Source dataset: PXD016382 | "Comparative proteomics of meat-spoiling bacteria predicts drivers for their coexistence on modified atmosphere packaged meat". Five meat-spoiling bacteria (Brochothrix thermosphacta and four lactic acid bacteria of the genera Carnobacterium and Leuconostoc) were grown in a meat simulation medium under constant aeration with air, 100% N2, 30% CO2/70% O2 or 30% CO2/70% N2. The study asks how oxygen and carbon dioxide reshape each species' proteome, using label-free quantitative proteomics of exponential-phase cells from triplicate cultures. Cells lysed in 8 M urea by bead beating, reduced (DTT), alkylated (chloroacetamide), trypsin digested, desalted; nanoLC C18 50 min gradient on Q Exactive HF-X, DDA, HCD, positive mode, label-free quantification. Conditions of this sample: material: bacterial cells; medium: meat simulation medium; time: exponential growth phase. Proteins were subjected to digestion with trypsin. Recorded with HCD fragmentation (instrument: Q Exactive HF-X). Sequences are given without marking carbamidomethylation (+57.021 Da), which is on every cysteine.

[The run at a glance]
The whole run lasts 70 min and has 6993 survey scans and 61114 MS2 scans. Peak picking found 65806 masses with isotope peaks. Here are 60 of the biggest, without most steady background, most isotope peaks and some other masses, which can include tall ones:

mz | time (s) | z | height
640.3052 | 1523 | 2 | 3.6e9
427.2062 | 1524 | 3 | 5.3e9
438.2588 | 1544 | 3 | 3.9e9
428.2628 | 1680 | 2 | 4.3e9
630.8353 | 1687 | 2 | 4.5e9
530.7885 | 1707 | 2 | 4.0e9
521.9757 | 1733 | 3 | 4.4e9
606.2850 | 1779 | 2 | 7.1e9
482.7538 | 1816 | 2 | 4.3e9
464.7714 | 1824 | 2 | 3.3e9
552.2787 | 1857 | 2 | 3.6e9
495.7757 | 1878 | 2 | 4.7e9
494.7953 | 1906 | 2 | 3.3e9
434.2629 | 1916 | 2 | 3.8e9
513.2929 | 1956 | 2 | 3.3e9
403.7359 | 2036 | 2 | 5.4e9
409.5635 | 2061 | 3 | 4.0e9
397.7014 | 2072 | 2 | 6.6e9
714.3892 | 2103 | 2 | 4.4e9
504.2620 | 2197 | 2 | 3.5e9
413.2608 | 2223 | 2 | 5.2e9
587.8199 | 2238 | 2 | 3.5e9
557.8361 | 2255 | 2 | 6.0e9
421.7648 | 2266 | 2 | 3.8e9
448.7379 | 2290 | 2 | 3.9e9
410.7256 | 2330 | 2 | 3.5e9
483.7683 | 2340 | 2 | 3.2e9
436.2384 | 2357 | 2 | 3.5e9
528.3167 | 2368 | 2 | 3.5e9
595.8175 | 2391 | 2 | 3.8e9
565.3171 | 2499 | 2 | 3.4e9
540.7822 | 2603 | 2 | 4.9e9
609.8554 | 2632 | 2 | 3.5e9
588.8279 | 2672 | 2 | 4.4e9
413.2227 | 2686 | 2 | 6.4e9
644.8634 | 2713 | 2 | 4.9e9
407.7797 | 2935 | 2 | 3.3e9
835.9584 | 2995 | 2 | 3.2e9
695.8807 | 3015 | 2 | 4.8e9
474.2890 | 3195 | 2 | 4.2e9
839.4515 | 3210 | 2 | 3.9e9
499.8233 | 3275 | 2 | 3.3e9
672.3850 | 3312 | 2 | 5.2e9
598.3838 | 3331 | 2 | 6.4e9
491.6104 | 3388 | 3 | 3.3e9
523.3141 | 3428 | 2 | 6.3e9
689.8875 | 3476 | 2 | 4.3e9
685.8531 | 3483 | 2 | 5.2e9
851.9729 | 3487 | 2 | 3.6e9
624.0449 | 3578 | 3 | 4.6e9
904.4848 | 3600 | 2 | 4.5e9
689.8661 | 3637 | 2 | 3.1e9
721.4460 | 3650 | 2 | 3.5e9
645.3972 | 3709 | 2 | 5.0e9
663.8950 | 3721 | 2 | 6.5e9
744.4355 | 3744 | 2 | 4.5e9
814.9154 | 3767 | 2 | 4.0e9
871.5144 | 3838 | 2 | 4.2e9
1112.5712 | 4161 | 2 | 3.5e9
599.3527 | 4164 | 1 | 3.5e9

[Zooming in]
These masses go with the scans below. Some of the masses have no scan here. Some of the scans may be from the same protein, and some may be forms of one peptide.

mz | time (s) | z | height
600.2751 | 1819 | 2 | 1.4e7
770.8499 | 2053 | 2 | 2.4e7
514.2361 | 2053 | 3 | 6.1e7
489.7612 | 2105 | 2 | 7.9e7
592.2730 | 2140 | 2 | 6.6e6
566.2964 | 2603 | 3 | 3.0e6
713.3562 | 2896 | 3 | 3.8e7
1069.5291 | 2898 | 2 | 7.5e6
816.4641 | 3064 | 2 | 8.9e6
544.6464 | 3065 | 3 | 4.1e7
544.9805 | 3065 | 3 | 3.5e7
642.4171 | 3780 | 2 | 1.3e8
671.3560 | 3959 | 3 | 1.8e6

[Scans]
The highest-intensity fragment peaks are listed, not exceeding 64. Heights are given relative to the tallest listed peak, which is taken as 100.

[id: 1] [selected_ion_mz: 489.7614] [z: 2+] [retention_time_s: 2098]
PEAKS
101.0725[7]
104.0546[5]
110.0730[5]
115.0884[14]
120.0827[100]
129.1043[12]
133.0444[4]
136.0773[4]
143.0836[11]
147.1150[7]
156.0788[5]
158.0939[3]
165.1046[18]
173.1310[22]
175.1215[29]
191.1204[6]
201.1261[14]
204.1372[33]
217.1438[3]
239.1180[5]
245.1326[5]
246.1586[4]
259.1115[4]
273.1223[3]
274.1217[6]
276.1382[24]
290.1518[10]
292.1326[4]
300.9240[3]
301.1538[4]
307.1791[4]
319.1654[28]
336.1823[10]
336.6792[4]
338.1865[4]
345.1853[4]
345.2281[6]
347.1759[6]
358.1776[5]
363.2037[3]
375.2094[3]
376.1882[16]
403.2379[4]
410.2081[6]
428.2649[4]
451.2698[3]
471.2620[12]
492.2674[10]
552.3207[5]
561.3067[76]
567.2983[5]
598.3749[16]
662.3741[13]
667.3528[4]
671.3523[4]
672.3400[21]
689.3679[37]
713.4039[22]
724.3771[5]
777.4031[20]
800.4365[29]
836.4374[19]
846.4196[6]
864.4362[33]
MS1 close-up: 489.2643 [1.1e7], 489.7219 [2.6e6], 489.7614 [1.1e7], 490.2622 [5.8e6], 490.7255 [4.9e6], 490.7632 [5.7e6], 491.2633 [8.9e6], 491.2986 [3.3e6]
Possible sequences: {"AAFQASIDR": "99%"}
Annotated peaks: 175.1215 y1 +R, 403.2379 y3 +ID, 561.3067 y5 +AS, 345.1853 y6++ +Q, 836.4374 y7 +F, 143.0836 b2 +AA, 290.1518 b3 +F, 689.3679 b7, 158.0939 y1-NH3, 273.1223 y2-NH3, 336.1823 y6-H2O++, 336.6792 y6-NH3++, 410.2081 y7-NH3++, 671.3523 b7-H2O, 672.3400 b7-NH3, 115.0884 a2, 276.1382 FQ internal, 347.1759 AFQ internal, 101.0725 Q immonium, 120.0827 F immonium
Likely also present: ISDGLM(ox)VAR/2 at m/z 489.27, with 201.1261 b2, 246.1586 y2, 345.2281 y3, 492.2674 y4, 662.3741 y6, 777.4031 y7, 864.4362 y8

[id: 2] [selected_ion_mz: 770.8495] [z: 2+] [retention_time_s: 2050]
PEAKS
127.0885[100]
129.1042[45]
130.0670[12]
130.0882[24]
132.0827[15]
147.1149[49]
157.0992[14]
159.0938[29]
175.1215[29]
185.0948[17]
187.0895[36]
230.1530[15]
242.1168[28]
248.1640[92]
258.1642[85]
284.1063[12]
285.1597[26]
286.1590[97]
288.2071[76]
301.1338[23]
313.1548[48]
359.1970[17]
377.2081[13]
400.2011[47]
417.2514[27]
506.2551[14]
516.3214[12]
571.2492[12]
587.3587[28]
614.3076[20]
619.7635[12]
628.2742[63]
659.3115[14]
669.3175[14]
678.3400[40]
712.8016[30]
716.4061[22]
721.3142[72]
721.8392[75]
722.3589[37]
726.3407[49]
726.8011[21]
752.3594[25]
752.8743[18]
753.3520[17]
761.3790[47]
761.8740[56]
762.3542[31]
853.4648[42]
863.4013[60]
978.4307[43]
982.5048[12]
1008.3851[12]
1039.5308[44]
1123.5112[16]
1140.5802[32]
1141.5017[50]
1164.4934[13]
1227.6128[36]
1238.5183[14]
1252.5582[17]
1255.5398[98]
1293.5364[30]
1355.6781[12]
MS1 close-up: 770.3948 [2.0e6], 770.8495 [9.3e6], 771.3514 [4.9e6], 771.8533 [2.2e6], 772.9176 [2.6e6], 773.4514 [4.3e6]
Possible sequences: {"VWNYDHGYEETK": "99%"}
Annotated peaks: 147.1149 y1 +K, 248.1640 y2 +T, 377.2081 y3 +E, 506.2551 y4 +E, 669.3175 y5 +Y, 726.3407 y6 +G, 863.4013 y7 +H, 978.4307 y8 +D, 1141.5017 y9 +Y, 571.2492 y9++, 1255.5398 y10 +N, 628.2742 y10++, 721.3142 y11++ +W, 286.1590 b2 +VW, 400.2011 b3 +N, 1164.4934 b9, 1293.5364 b10 +E, 129.1042 y1-H2O, 130.0882 y1-NH3, 230.1530 y2-H2O, 359.1970 y3-H2O, 1238.5183 y10-NH3, 619.7635 y10-NH3++, 712.8016 y11-NH3++, 258.1642 a2, 301.1338 WN internal, 159.0938 W immonium

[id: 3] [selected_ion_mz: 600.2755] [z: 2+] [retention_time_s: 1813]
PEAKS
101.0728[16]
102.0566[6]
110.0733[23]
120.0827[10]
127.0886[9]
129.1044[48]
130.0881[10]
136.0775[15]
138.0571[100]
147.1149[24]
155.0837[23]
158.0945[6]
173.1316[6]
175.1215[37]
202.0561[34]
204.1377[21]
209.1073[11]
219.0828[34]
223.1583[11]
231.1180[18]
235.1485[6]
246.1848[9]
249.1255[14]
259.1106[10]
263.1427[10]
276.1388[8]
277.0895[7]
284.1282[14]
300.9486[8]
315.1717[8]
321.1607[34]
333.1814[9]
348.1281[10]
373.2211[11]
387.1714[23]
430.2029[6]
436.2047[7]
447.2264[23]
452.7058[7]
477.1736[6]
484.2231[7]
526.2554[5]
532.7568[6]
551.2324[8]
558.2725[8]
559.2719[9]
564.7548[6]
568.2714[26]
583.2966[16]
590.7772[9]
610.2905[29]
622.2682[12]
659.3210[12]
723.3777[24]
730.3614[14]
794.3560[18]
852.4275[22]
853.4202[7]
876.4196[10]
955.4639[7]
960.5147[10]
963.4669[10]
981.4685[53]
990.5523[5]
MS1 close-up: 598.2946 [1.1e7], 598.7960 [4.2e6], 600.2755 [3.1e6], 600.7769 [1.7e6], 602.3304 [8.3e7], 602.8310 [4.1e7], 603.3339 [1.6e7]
Possible sequences: {"AM(ox)EELYNEGK": "99%"}
Annotated peaks: 147.1149 y1 +K, 204.1377 y2 +G, 333.1814 y3 +E, 447.2264 y4 +N, 610.2905 y5 +Y, 723.3777 y6 +L, 852.4275 y7 +E, 981.4685 y8 +E, 564.7548 y9++ +M(ox), 219.0828 b2 +AM(ox), 348.1281 b3 +E, 477.1736 b4 +E, 129.1044 y1-H2O, 130.0881 y1-NH3, 315.1717 y3-H2O, 430.2029 y4-NH3, 963.4669 y8-H2O, 532.7568 y9-CH4SO++, 155.0837 b2-CH4SO, 284.1282 b3-CH4SO, 526.2554 b5-CH4SO, 568.2714 precursor-CH4SO++, 102.0566 E immonium, 136.0775 Y immonium

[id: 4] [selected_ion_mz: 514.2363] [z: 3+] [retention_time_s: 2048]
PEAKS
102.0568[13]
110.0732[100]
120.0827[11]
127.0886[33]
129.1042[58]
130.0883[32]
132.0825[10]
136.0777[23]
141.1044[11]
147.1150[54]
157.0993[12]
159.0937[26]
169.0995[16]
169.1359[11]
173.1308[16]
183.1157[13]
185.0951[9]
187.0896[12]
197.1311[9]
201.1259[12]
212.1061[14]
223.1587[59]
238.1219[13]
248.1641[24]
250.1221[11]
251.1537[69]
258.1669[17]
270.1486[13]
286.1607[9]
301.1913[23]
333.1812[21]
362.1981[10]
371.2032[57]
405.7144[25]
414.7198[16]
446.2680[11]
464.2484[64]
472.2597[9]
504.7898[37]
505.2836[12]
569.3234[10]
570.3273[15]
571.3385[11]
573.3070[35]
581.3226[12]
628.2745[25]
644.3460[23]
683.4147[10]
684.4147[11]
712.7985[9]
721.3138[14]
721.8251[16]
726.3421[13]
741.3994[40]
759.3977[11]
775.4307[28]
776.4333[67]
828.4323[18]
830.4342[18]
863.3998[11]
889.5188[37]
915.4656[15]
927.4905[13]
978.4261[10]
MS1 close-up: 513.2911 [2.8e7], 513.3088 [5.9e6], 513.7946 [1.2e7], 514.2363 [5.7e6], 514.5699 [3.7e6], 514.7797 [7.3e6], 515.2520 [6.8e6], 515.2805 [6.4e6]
Same neutral mass as scan 2, at another charge and at about the same time. Shared peaks include scan 2's b2, y1, y2, y6, y7, y8, y10++ and y11++.
Possible sequences: {"VWNYDHGYEETK": "99%"}
Annotated peaks: 147.1150 y1 +K, 248.1641 y2 +T, 726.3421 y6, 863.3998 y7 +H, 978.4261 y8 +D, 628.2745 y10++ +NY, 721.3138 y11++ +W, 286.1607 b2 +VW, 129.1042 y1-H2O, 130.0883 y1-NH3, 712.7985 y11-NH3++, 258.1669 a2, 102.0568 E immonium, 110.0732 H immonium, 136.0777 Y immonium, 159.0937 W immonium

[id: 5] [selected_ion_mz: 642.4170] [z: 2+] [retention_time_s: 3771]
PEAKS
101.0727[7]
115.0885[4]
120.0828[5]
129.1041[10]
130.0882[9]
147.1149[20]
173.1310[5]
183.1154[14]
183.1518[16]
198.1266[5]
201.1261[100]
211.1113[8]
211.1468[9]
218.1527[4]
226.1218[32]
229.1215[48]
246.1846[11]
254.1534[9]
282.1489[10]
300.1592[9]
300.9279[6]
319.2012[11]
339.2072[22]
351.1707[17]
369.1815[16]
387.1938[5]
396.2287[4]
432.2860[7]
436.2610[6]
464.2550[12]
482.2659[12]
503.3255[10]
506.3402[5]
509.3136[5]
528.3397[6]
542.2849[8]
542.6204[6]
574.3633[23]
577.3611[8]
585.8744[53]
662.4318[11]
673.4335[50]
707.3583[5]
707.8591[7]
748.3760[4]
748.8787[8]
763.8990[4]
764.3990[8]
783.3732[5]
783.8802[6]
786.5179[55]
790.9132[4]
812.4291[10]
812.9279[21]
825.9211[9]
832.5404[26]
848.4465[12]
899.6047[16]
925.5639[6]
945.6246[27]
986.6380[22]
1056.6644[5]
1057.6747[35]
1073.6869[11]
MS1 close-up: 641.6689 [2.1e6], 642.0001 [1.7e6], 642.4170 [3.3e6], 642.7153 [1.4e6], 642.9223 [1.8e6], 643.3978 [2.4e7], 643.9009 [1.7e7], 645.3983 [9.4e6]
Possible sequences: {"IPQLGLGVFLVK": "99%"}
Annotated peaks: 147.1149 y1 +K, 246.1846 y2 +V, 506.3402 y4 +FL, 662.4318 y6 +GV, 832.5404 y8 +GL, 945.6246 y9 +L, 1073.6869 y10 +Q, 585.8744 y11++ +P, 211.1468 b2 +IP, 339.2072 b3 +Q, 509.3136 b5 +LG, 925.5639 b9, 129.1041 y1-H2O, 130.0882 y1-NH3, 1056.6644 y10-NH3, 577.3611 y11-NH3++, 183.1518 a2, 396.2287 PQLG internal, 101.0727 Q immonium, 120.0828 F immonium
Likely also present: EVASLIVAALTAK/2 at m/z 643.40, with 218.1527 y2, 229.1215 b2, 300.1592 b3, 319.2012 y3, 387.1938 b4, 432.2860 y4, 503.3255 y5, 574.3633 y6, 673.4335 y7, 786.5179 y8, 899.6047 y9, 986.6380 y10, 1057.6747 y11

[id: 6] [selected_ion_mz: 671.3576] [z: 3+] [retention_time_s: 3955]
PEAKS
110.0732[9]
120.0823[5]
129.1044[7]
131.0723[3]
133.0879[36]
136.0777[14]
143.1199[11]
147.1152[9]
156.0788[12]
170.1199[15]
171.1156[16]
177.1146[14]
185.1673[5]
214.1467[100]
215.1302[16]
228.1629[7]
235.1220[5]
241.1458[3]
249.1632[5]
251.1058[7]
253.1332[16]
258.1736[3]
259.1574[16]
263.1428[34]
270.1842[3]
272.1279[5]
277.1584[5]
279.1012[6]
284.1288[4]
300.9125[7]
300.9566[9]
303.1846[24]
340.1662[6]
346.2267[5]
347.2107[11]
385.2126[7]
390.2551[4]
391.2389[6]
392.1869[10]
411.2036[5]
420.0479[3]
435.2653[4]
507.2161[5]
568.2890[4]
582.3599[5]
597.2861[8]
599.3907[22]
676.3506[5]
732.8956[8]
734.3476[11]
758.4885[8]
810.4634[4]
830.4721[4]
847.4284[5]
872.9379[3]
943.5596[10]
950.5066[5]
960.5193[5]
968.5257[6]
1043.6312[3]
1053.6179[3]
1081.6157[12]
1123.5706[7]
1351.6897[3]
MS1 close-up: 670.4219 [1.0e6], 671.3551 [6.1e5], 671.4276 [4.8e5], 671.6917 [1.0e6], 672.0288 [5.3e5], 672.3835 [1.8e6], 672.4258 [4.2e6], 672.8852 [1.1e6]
Possible sequences: {"LGVDYLDLYLIHWASPH": "99%"}
Annotated peaks: 156.0788 y1 +H, 253.1332 y2 +P, 340.1662 y3 +S, 411.2036 y4 +A, 597.2861 y5 +W, 734.3476 y6 +H, 847.4284 y7 +I, 960.5193 y8 +L, 1351.6897 y11 +DLY, 676.3506 y11++, 732.8956 y12++ +L, 171.1156 b2 +LG, 270.1842 b3 +V, 385.2126 b4 +D, 235.1220 y2-H2O, 143.1199 a2, 272.1279 GVD internal, 392.1869 DYL internal, 507.2161 DYLD internal, 110.0732 H immonium, 136.0777 Y immonium

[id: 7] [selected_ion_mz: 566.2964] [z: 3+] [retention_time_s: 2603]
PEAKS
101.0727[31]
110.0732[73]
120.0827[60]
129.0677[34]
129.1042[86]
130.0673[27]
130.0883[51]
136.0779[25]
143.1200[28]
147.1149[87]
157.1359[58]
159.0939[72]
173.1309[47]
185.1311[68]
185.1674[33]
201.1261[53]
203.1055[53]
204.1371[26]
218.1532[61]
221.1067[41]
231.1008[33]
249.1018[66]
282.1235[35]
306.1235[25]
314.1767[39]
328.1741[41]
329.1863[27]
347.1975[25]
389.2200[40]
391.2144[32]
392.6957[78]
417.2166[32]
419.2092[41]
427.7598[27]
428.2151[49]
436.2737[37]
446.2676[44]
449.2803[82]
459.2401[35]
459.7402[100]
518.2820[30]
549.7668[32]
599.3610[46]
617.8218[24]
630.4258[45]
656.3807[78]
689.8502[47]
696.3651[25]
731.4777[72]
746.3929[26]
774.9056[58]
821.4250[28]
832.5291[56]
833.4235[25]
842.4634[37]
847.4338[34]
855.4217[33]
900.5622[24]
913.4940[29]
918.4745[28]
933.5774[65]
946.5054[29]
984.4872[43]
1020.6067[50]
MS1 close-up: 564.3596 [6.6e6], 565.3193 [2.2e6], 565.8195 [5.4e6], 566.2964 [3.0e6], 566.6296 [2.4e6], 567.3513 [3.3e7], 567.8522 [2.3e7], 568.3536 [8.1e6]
Possible sequences: {"(pyro)-QHGIVHEAWGPLGQGK": "99%"}
Annotated peaks: 147.1149 y1 +K, 204.1371 y2 +G, 389.2200 y4 +GQ, 599.3610 y6 +PL, 656.3807 y7 +G, 842.4634 y8 +W, 913.4940 y9 +A, 249.1018 b2 +(pyro)-QH, 306.1235 b3 +G, 419.2092 b4 +I, 518.2820 b5 +V, 328.1741 b6++ +H, 392.6957 b7++ +E, 855.4217 b8 +A, 428.2151 b8++, 549.7668 b10++ +WG, 129.1042 y1-H2O, 130.0883 y1-NH3, 221.1067 a2, 391.2144 a4, 101.0727 Q immonium, 110.0732 H immonium, 159.0939 W immonium

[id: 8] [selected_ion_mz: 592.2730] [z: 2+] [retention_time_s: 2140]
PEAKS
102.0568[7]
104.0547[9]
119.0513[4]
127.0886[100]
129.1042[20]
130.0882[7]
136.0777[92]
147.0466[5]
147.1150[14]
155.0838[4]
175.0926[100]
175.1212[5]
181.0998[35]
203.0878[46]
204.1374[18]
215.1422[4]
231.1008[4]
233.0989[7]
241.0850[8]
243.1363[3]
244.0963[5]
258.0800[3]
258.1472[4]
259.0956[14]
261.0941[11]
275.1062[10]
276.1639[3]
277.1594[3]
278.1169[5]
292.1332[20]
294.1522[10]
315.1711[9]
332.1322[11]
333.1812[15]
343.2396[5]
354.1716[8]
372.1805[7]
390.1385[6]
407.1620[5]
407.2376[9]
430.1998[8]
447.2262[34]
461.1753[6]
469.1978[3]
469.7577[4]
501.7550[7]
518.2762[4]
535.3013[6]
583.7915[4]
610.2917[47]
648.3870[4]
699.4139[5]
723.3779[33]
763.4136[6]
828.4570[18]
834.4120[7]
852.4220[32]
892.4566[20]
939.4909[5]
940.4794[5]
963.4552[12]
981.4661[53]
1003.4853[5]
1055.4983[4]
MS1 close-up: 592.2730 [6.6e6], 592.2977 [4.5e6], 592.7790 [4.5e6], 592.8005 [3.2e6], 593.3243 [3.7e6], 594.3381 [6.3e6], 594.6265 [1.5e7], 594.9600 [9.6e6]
Compared with scan 3, the neutral mass is about 16.00 Da lighter. Shared peaks include scan 3's y1, y2, y3, y4, y5, y6, y7 and y8. Shifted by that mass: that scan's b3 to 332.1322, b4 to 461.1753.
Possible sequences: {"AMEELYNEGK": "90%"}
Annotated peaks: 147.1150 y1 +K, 204.1374 y2 +G, 333.1812 y3 +E, 447.2262 y4 +N, 610.2917 y5 +Y, 723.3779 y6 +L, 852.4220 y7 +E, 981.4661 y8 +E, 203.0878 b2 +AM, 332.1322 b3 +E, 461.1753 b4 +E, 129.1042 y1-H2O, 130.0882 y1-NH3, 315.1711 y3-H2O, 430.1998 y4-NH3, 834.4120 y7-H2O, 963.4552 y8-H2O, 175.0926 a2, 215.1422 EL-CO internal, 231.1008 EE-CO internal, 233.0989 ME-CO internal, 241.0850 EE-H2O internal, 243.1363 EL internal, 244.0963 NE internal, 259.0956 EE internal, 261.0941 ME internal, 277.1594 LY internal, 278.1169 YN internal, 354.1716 EEL-H2O internal, 372.1805 EEL internal, 390.1385 MEE internal, 407.1620 YNE internal, 102.0568 E immonium, 104.0547 M immonium, 136.0777 Y immonium

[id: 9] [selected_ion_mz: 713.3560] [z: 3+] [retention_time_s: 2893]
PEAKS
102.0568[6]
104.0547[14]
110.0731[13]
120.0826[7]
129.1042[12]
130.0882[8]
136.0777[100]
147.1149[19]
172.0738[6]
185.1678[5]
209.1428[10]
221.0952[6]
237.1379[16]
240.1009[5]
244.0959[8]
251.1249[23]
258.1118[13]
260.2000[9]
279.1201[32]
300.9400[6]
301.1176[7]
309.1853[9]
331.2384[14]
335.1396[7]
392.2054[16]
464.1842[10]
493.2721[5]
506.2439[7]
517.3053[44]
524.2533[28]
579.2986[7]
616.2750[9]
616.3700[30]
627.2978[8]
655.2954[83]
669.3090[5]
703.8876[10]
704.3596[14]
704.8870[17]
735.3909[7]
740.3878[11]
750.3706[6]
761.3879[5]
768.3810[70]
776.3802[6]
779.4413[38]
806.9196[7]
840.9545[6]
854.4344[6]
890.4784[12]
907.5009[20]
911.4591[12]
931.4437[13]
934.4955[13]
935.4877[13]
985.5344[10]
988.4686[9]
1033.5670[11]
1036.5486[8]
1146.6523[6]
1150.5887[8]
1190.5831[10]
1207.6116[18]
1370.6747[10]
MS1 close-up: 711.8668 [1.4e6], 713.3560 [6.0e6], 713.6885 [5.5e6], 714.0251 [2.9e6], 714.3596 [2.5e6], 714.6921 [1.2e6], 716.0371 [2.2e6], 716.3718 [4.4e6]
Possible sequences: {"HVDTAMIYGNEQYVGEALK": "99%"}
Annotated peaks: 147.1149 y1 +K, 260.2000 y2 +L, 331.2384 y3 +A, 517.3053 y5 +GE, 616.3700 y6 +V, 779.4413 y7 +Y, 907.5009 y8 +Q, 1036.5486 y9 +E, 1150.5887 y10 +N, 1207.6116 y11 +G, 1370.6747 y12 +Y, 237.1379 b2 +HV, 524.2533 b5 +DTA, 655.2954 b6 +M, 768.3810 b7 +I, 931.4437 b8 +Y, 988.4686 b9 +G, 129.1042 y1-H2O, 130.0882 y1-NH3, 890.4784 y8-NH3, 1190.5831 y11-NH3, 506.2439 b5-H2O, 750.3706 b7-H2O, 209.1428 a2, 627.2978 a6, 740.3878 a7, 172.0738 GN internal, 221.0952 YG internal, 240.1009 EQ-H2O internal, 244.0959 NE internal, 258.1118 EQ internal, 301.1176 GNE internal, 335.1396 YGN internal, 464.1842 YGNE internal, 102.0568 E immonium, 104.0547 M immonium, 110.0731 H immonium, 136.0777 Y immonium
Likely also present: MFIVTNTIQTEK/2 at m/z 712.89, with 279.1201 b2, 392.2054 b3, 934.4955 y8, 1033.5670 y9, 1146.6523 y10

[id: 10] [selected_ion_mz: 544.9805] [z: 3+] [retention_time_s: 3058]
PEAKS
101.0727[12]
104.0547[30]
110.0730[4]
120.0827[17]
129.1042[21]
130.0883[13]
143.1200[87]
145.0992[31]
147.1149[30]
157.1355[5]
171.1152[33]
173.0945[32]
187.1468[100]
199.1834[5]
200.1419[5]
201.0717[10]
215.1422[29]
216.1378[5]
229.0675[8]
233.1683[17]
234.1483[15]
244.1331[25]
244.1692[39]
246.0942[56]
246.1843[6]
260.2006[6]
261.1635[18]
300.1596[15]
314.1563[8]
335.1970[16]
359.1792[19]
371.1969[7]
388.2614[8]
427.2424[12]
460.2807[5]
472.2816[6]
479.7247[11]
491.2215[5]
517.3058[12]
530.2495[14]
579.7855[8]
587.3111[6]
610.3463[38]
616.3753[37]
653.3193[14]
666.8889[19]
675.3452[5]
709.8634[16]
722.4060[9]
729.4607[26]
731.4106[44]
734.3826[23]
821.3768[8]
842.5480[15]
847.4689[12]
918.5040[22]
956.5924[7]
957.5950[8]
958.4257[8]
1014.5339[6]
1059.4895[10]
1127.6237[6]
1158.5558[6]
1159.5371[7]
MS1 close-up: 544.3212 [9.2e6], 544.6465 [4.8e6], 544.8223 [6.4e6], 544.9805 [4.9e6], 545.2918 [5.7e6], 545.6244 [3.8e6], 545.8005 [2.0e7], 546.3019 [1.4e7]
Possible sequences: {"GLEIPREEIFITSK isolated at M+1": "90%"}
Annotated peaks: 147.1149 y1 +K, 234.1483 y2 +S, 335.1970 y3 +T, 610.3463 y10++, 666.8889 y11++ +I, 731.4106 y12++ +E, 171.1152 b2 +GL, 300.1596 b3 +E, 129.1042 y1-H2O, 130.0883 y1-NH3, 216.1378 y2-H2O, 722.4060 y12-H2O++, 143.1200 a2, 120.0827 F immonium

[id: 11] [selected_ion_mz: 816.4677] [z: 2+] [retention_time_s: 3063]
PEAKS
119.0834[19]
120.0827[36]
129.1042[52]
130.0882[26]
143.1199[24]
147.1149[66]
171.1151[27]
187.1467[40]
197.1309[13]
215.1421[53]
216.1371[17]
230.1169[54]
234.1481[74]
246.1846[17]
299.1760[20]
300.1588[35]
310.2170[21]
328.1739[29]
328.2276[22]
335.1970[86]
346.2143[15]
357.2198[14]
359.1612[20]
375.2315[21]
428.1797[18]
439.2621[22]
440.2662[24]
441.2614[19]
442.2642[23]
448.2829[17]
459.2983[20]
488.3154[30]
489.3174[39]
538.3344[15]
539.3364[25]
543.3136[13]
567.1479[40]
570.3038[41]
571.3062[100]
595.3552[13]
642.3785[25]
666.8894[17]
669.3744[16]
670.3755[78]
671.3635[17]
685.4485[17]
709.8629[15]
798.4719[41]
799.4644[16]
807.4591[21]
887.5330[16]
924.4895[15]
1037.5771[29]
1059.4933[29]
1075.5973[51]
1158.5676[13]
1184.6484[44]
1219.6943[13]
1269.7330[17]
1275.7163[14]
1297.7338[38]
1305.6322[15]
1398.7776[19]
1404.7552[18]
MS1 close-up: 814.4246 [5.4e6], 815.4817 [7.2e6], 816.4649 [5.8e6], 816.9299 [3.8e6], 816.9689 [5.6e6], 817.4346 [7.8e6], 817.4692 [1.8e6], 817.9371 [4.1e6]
Possible sequences: {"GLEIPREEIFITSK": "99%"}
Annotated peaks: 147.1149 y1 +K, 234.1481 y2 +S, 335.1970 y3 +T, 448.2829 y4 +I, 595.3552 y5 +F, 1219.6943 y10, 666.8894 y11++ +I, 171.1151 b2 +GL, 300.1588 b3 +E, 924.4895 b8, 1037.5771 b9 +I, 1184.6484 b10 +F, 1297.7338 b11 +I, 1398.7776 b12 +T, 129.1042 y1-H2O, 130.0882 y1-NH3, 216.1371 y2-H2O, 143.1199 a2, 1269.7330 a11, 807.4591 precursor-H2O++, 120.0827 F immonium
Likely also present: TQESIGMSELVLAQK/2 at m/z 817.43, with 230.1169 b2, 346.2143 y3, 359.1612 b3, 459.2983 y4, 887.5330 y8, 1075.5973 y10, 1275.7163 y12, 1404.7552 y13

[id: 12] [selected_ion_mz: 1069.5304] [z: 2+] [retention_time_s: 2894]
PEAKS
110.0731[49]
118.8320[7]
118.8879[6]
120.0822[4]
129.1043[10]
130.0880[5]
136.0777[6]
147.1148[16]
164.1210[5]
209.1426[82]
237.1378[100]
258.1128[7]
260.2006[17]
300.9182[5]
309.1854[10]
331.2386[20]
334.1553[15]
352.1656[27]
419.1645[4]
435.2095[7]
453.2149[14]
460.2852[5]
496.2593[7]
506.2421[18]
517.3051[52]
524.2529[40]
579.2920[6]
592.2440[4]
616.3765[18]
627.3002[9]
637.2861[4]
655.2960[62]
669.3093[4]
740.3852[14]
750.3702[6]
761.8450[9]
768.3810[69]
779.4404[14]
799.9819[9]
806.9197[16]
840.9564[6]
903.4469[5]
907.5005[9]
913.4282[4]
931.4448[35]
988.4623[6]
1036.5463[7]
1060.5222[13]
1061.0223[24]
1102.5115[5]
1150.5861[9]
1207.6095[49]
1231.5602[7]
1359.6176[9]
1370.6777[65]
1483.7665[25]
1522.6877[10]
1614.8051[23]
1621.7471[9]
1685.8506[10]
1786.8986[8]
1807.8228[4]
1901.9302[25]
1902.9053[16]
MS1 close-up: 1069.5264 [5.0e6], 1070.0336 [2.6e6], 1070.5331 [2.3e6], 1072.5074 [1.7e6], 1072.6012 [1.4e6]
Same neutral mass as scan 9, in a different charge state and at about the same time. Shared peaks include scan 9's y5, y6, y7, y8, y9, y10, y11 and y12.
Possible sequences: {"HVDTAMIYGNEQYVGEALK": "99%"}
Annotated peaks: 147.1148 y1 +K, 260.2006 y2 +L, 331.2386 y3 +A, 460.2852 y4 +E, 517.3051 y5 +G, 616.3765 y6 +V, 779.4404 y7 +Y, 907.5005 y8 +Q, 1036.5463 y9 +E, 1150.5861 y10 +N, 1207.6095 y11 +G, 1370.6777 y12 +Y, 1483.7665 y13 +I, 1614.8051 y14 +M, 1685.8506 y15 +A, 1786.8986 y16 +T, 1901.9302 y17 +D, 237.1378 b2 +HV, 352.1656 b3 +D, 453.2149 b4 +T, 524.2529 b5 +A, 655.2960 b6 +M, 768.3810 b7 +I, 931.4448 b8 +Y, 988.4623 b9 +G, 1102.5115 b10 +N, 1231.5602 b11 +E, 1359.6176 b12 +Q, 1522.6877 b13 +Y, 761.8450 b13++, 1621.7471 b14 +V, 1807.8228 b16 +GE, 129.1043 y1-H2O, 130.0880 y1-NH3, 334.1553 b3-H2O, 435.2095 b4-H2O, 506.2421 b5-H2O, 637.2861 b6-H2O, 750.3702 b7-H2O, 913.4282 b8-H2O, 209.1426 a2, 496.2593 a5, 627.3002 a6, 740.3852 a7, 903.4469 a8, 1060.5222 precursor-H2O++, 1061.0223 precursor-NH3++, 258.1128 EQ internal, 419.1645 DTAM internal, 110.0731 H immonium, 136.0777 Y immonium

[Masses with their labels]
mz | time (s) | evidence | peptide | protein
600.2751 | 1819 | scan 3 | AM(ox)EELYNEGK | Aldo/keto reductase (A0A7Z8CY08)
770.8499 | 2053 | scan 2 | VWNYDHGYEETK | Aldo/keto reductase (A0A7Z8CY08)
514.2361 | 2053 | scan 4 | VWNYDHGYEETK | Aldo/keto reductase (A0A7Z8CY08)
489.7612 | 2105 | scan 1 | AAFQASIDR | Aldo/keto reductase (A0A7Z8CY08)
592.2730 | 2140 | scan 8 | AMEELYNEGK | Aldo/keto reductase (A0A7Z8CY08)
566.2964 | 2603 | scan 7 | (pyro)-QHGIVHEAWGPLGQGK | Aldo/keto reductase (A0A7Z8CY08)
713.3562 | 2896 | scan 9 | HVDTAMIYGNEQYVGEALK | Aldo/keto reductase (A0A7Z8CY08)
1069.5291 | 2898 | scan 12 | HVDTAMIYGNEQYVGEALK | Aldo/keto reductase (A0A7Z8CY08)
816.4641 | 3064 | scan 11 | GLEIPREEIFITSK | a variant or close relative of Aldo/keto reductase (A0A7Z8CY08)
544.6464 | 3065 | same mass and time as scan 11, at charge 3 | GLEIPREEIFITSK | a variant or close relative of Aldo/keto reductase (A0A7Z8CY08)
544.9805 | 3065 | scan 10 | GLEIPREEIFITSK isolated at M+1 | a variant or close relative of Aldo/keto reductase (A0A7Z8CY08)
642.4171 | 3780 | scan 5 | IPQLGLGVFLVK | Aldo/keto reductase (A0A7Z8CY08)
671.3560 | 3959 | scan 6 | LGVDYLDLYLIHWASPH | Aldo/keto reductase (A0A7Z8CY08)

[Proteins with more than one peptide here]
- Scans 1, 2, 3, 4, 5, 6, 7, 8, 9, 10, 11 and 12: 8 peptides of Aldo/keto reductase (CKN69_08495, A0A7Z8CY08) or of its close relatives.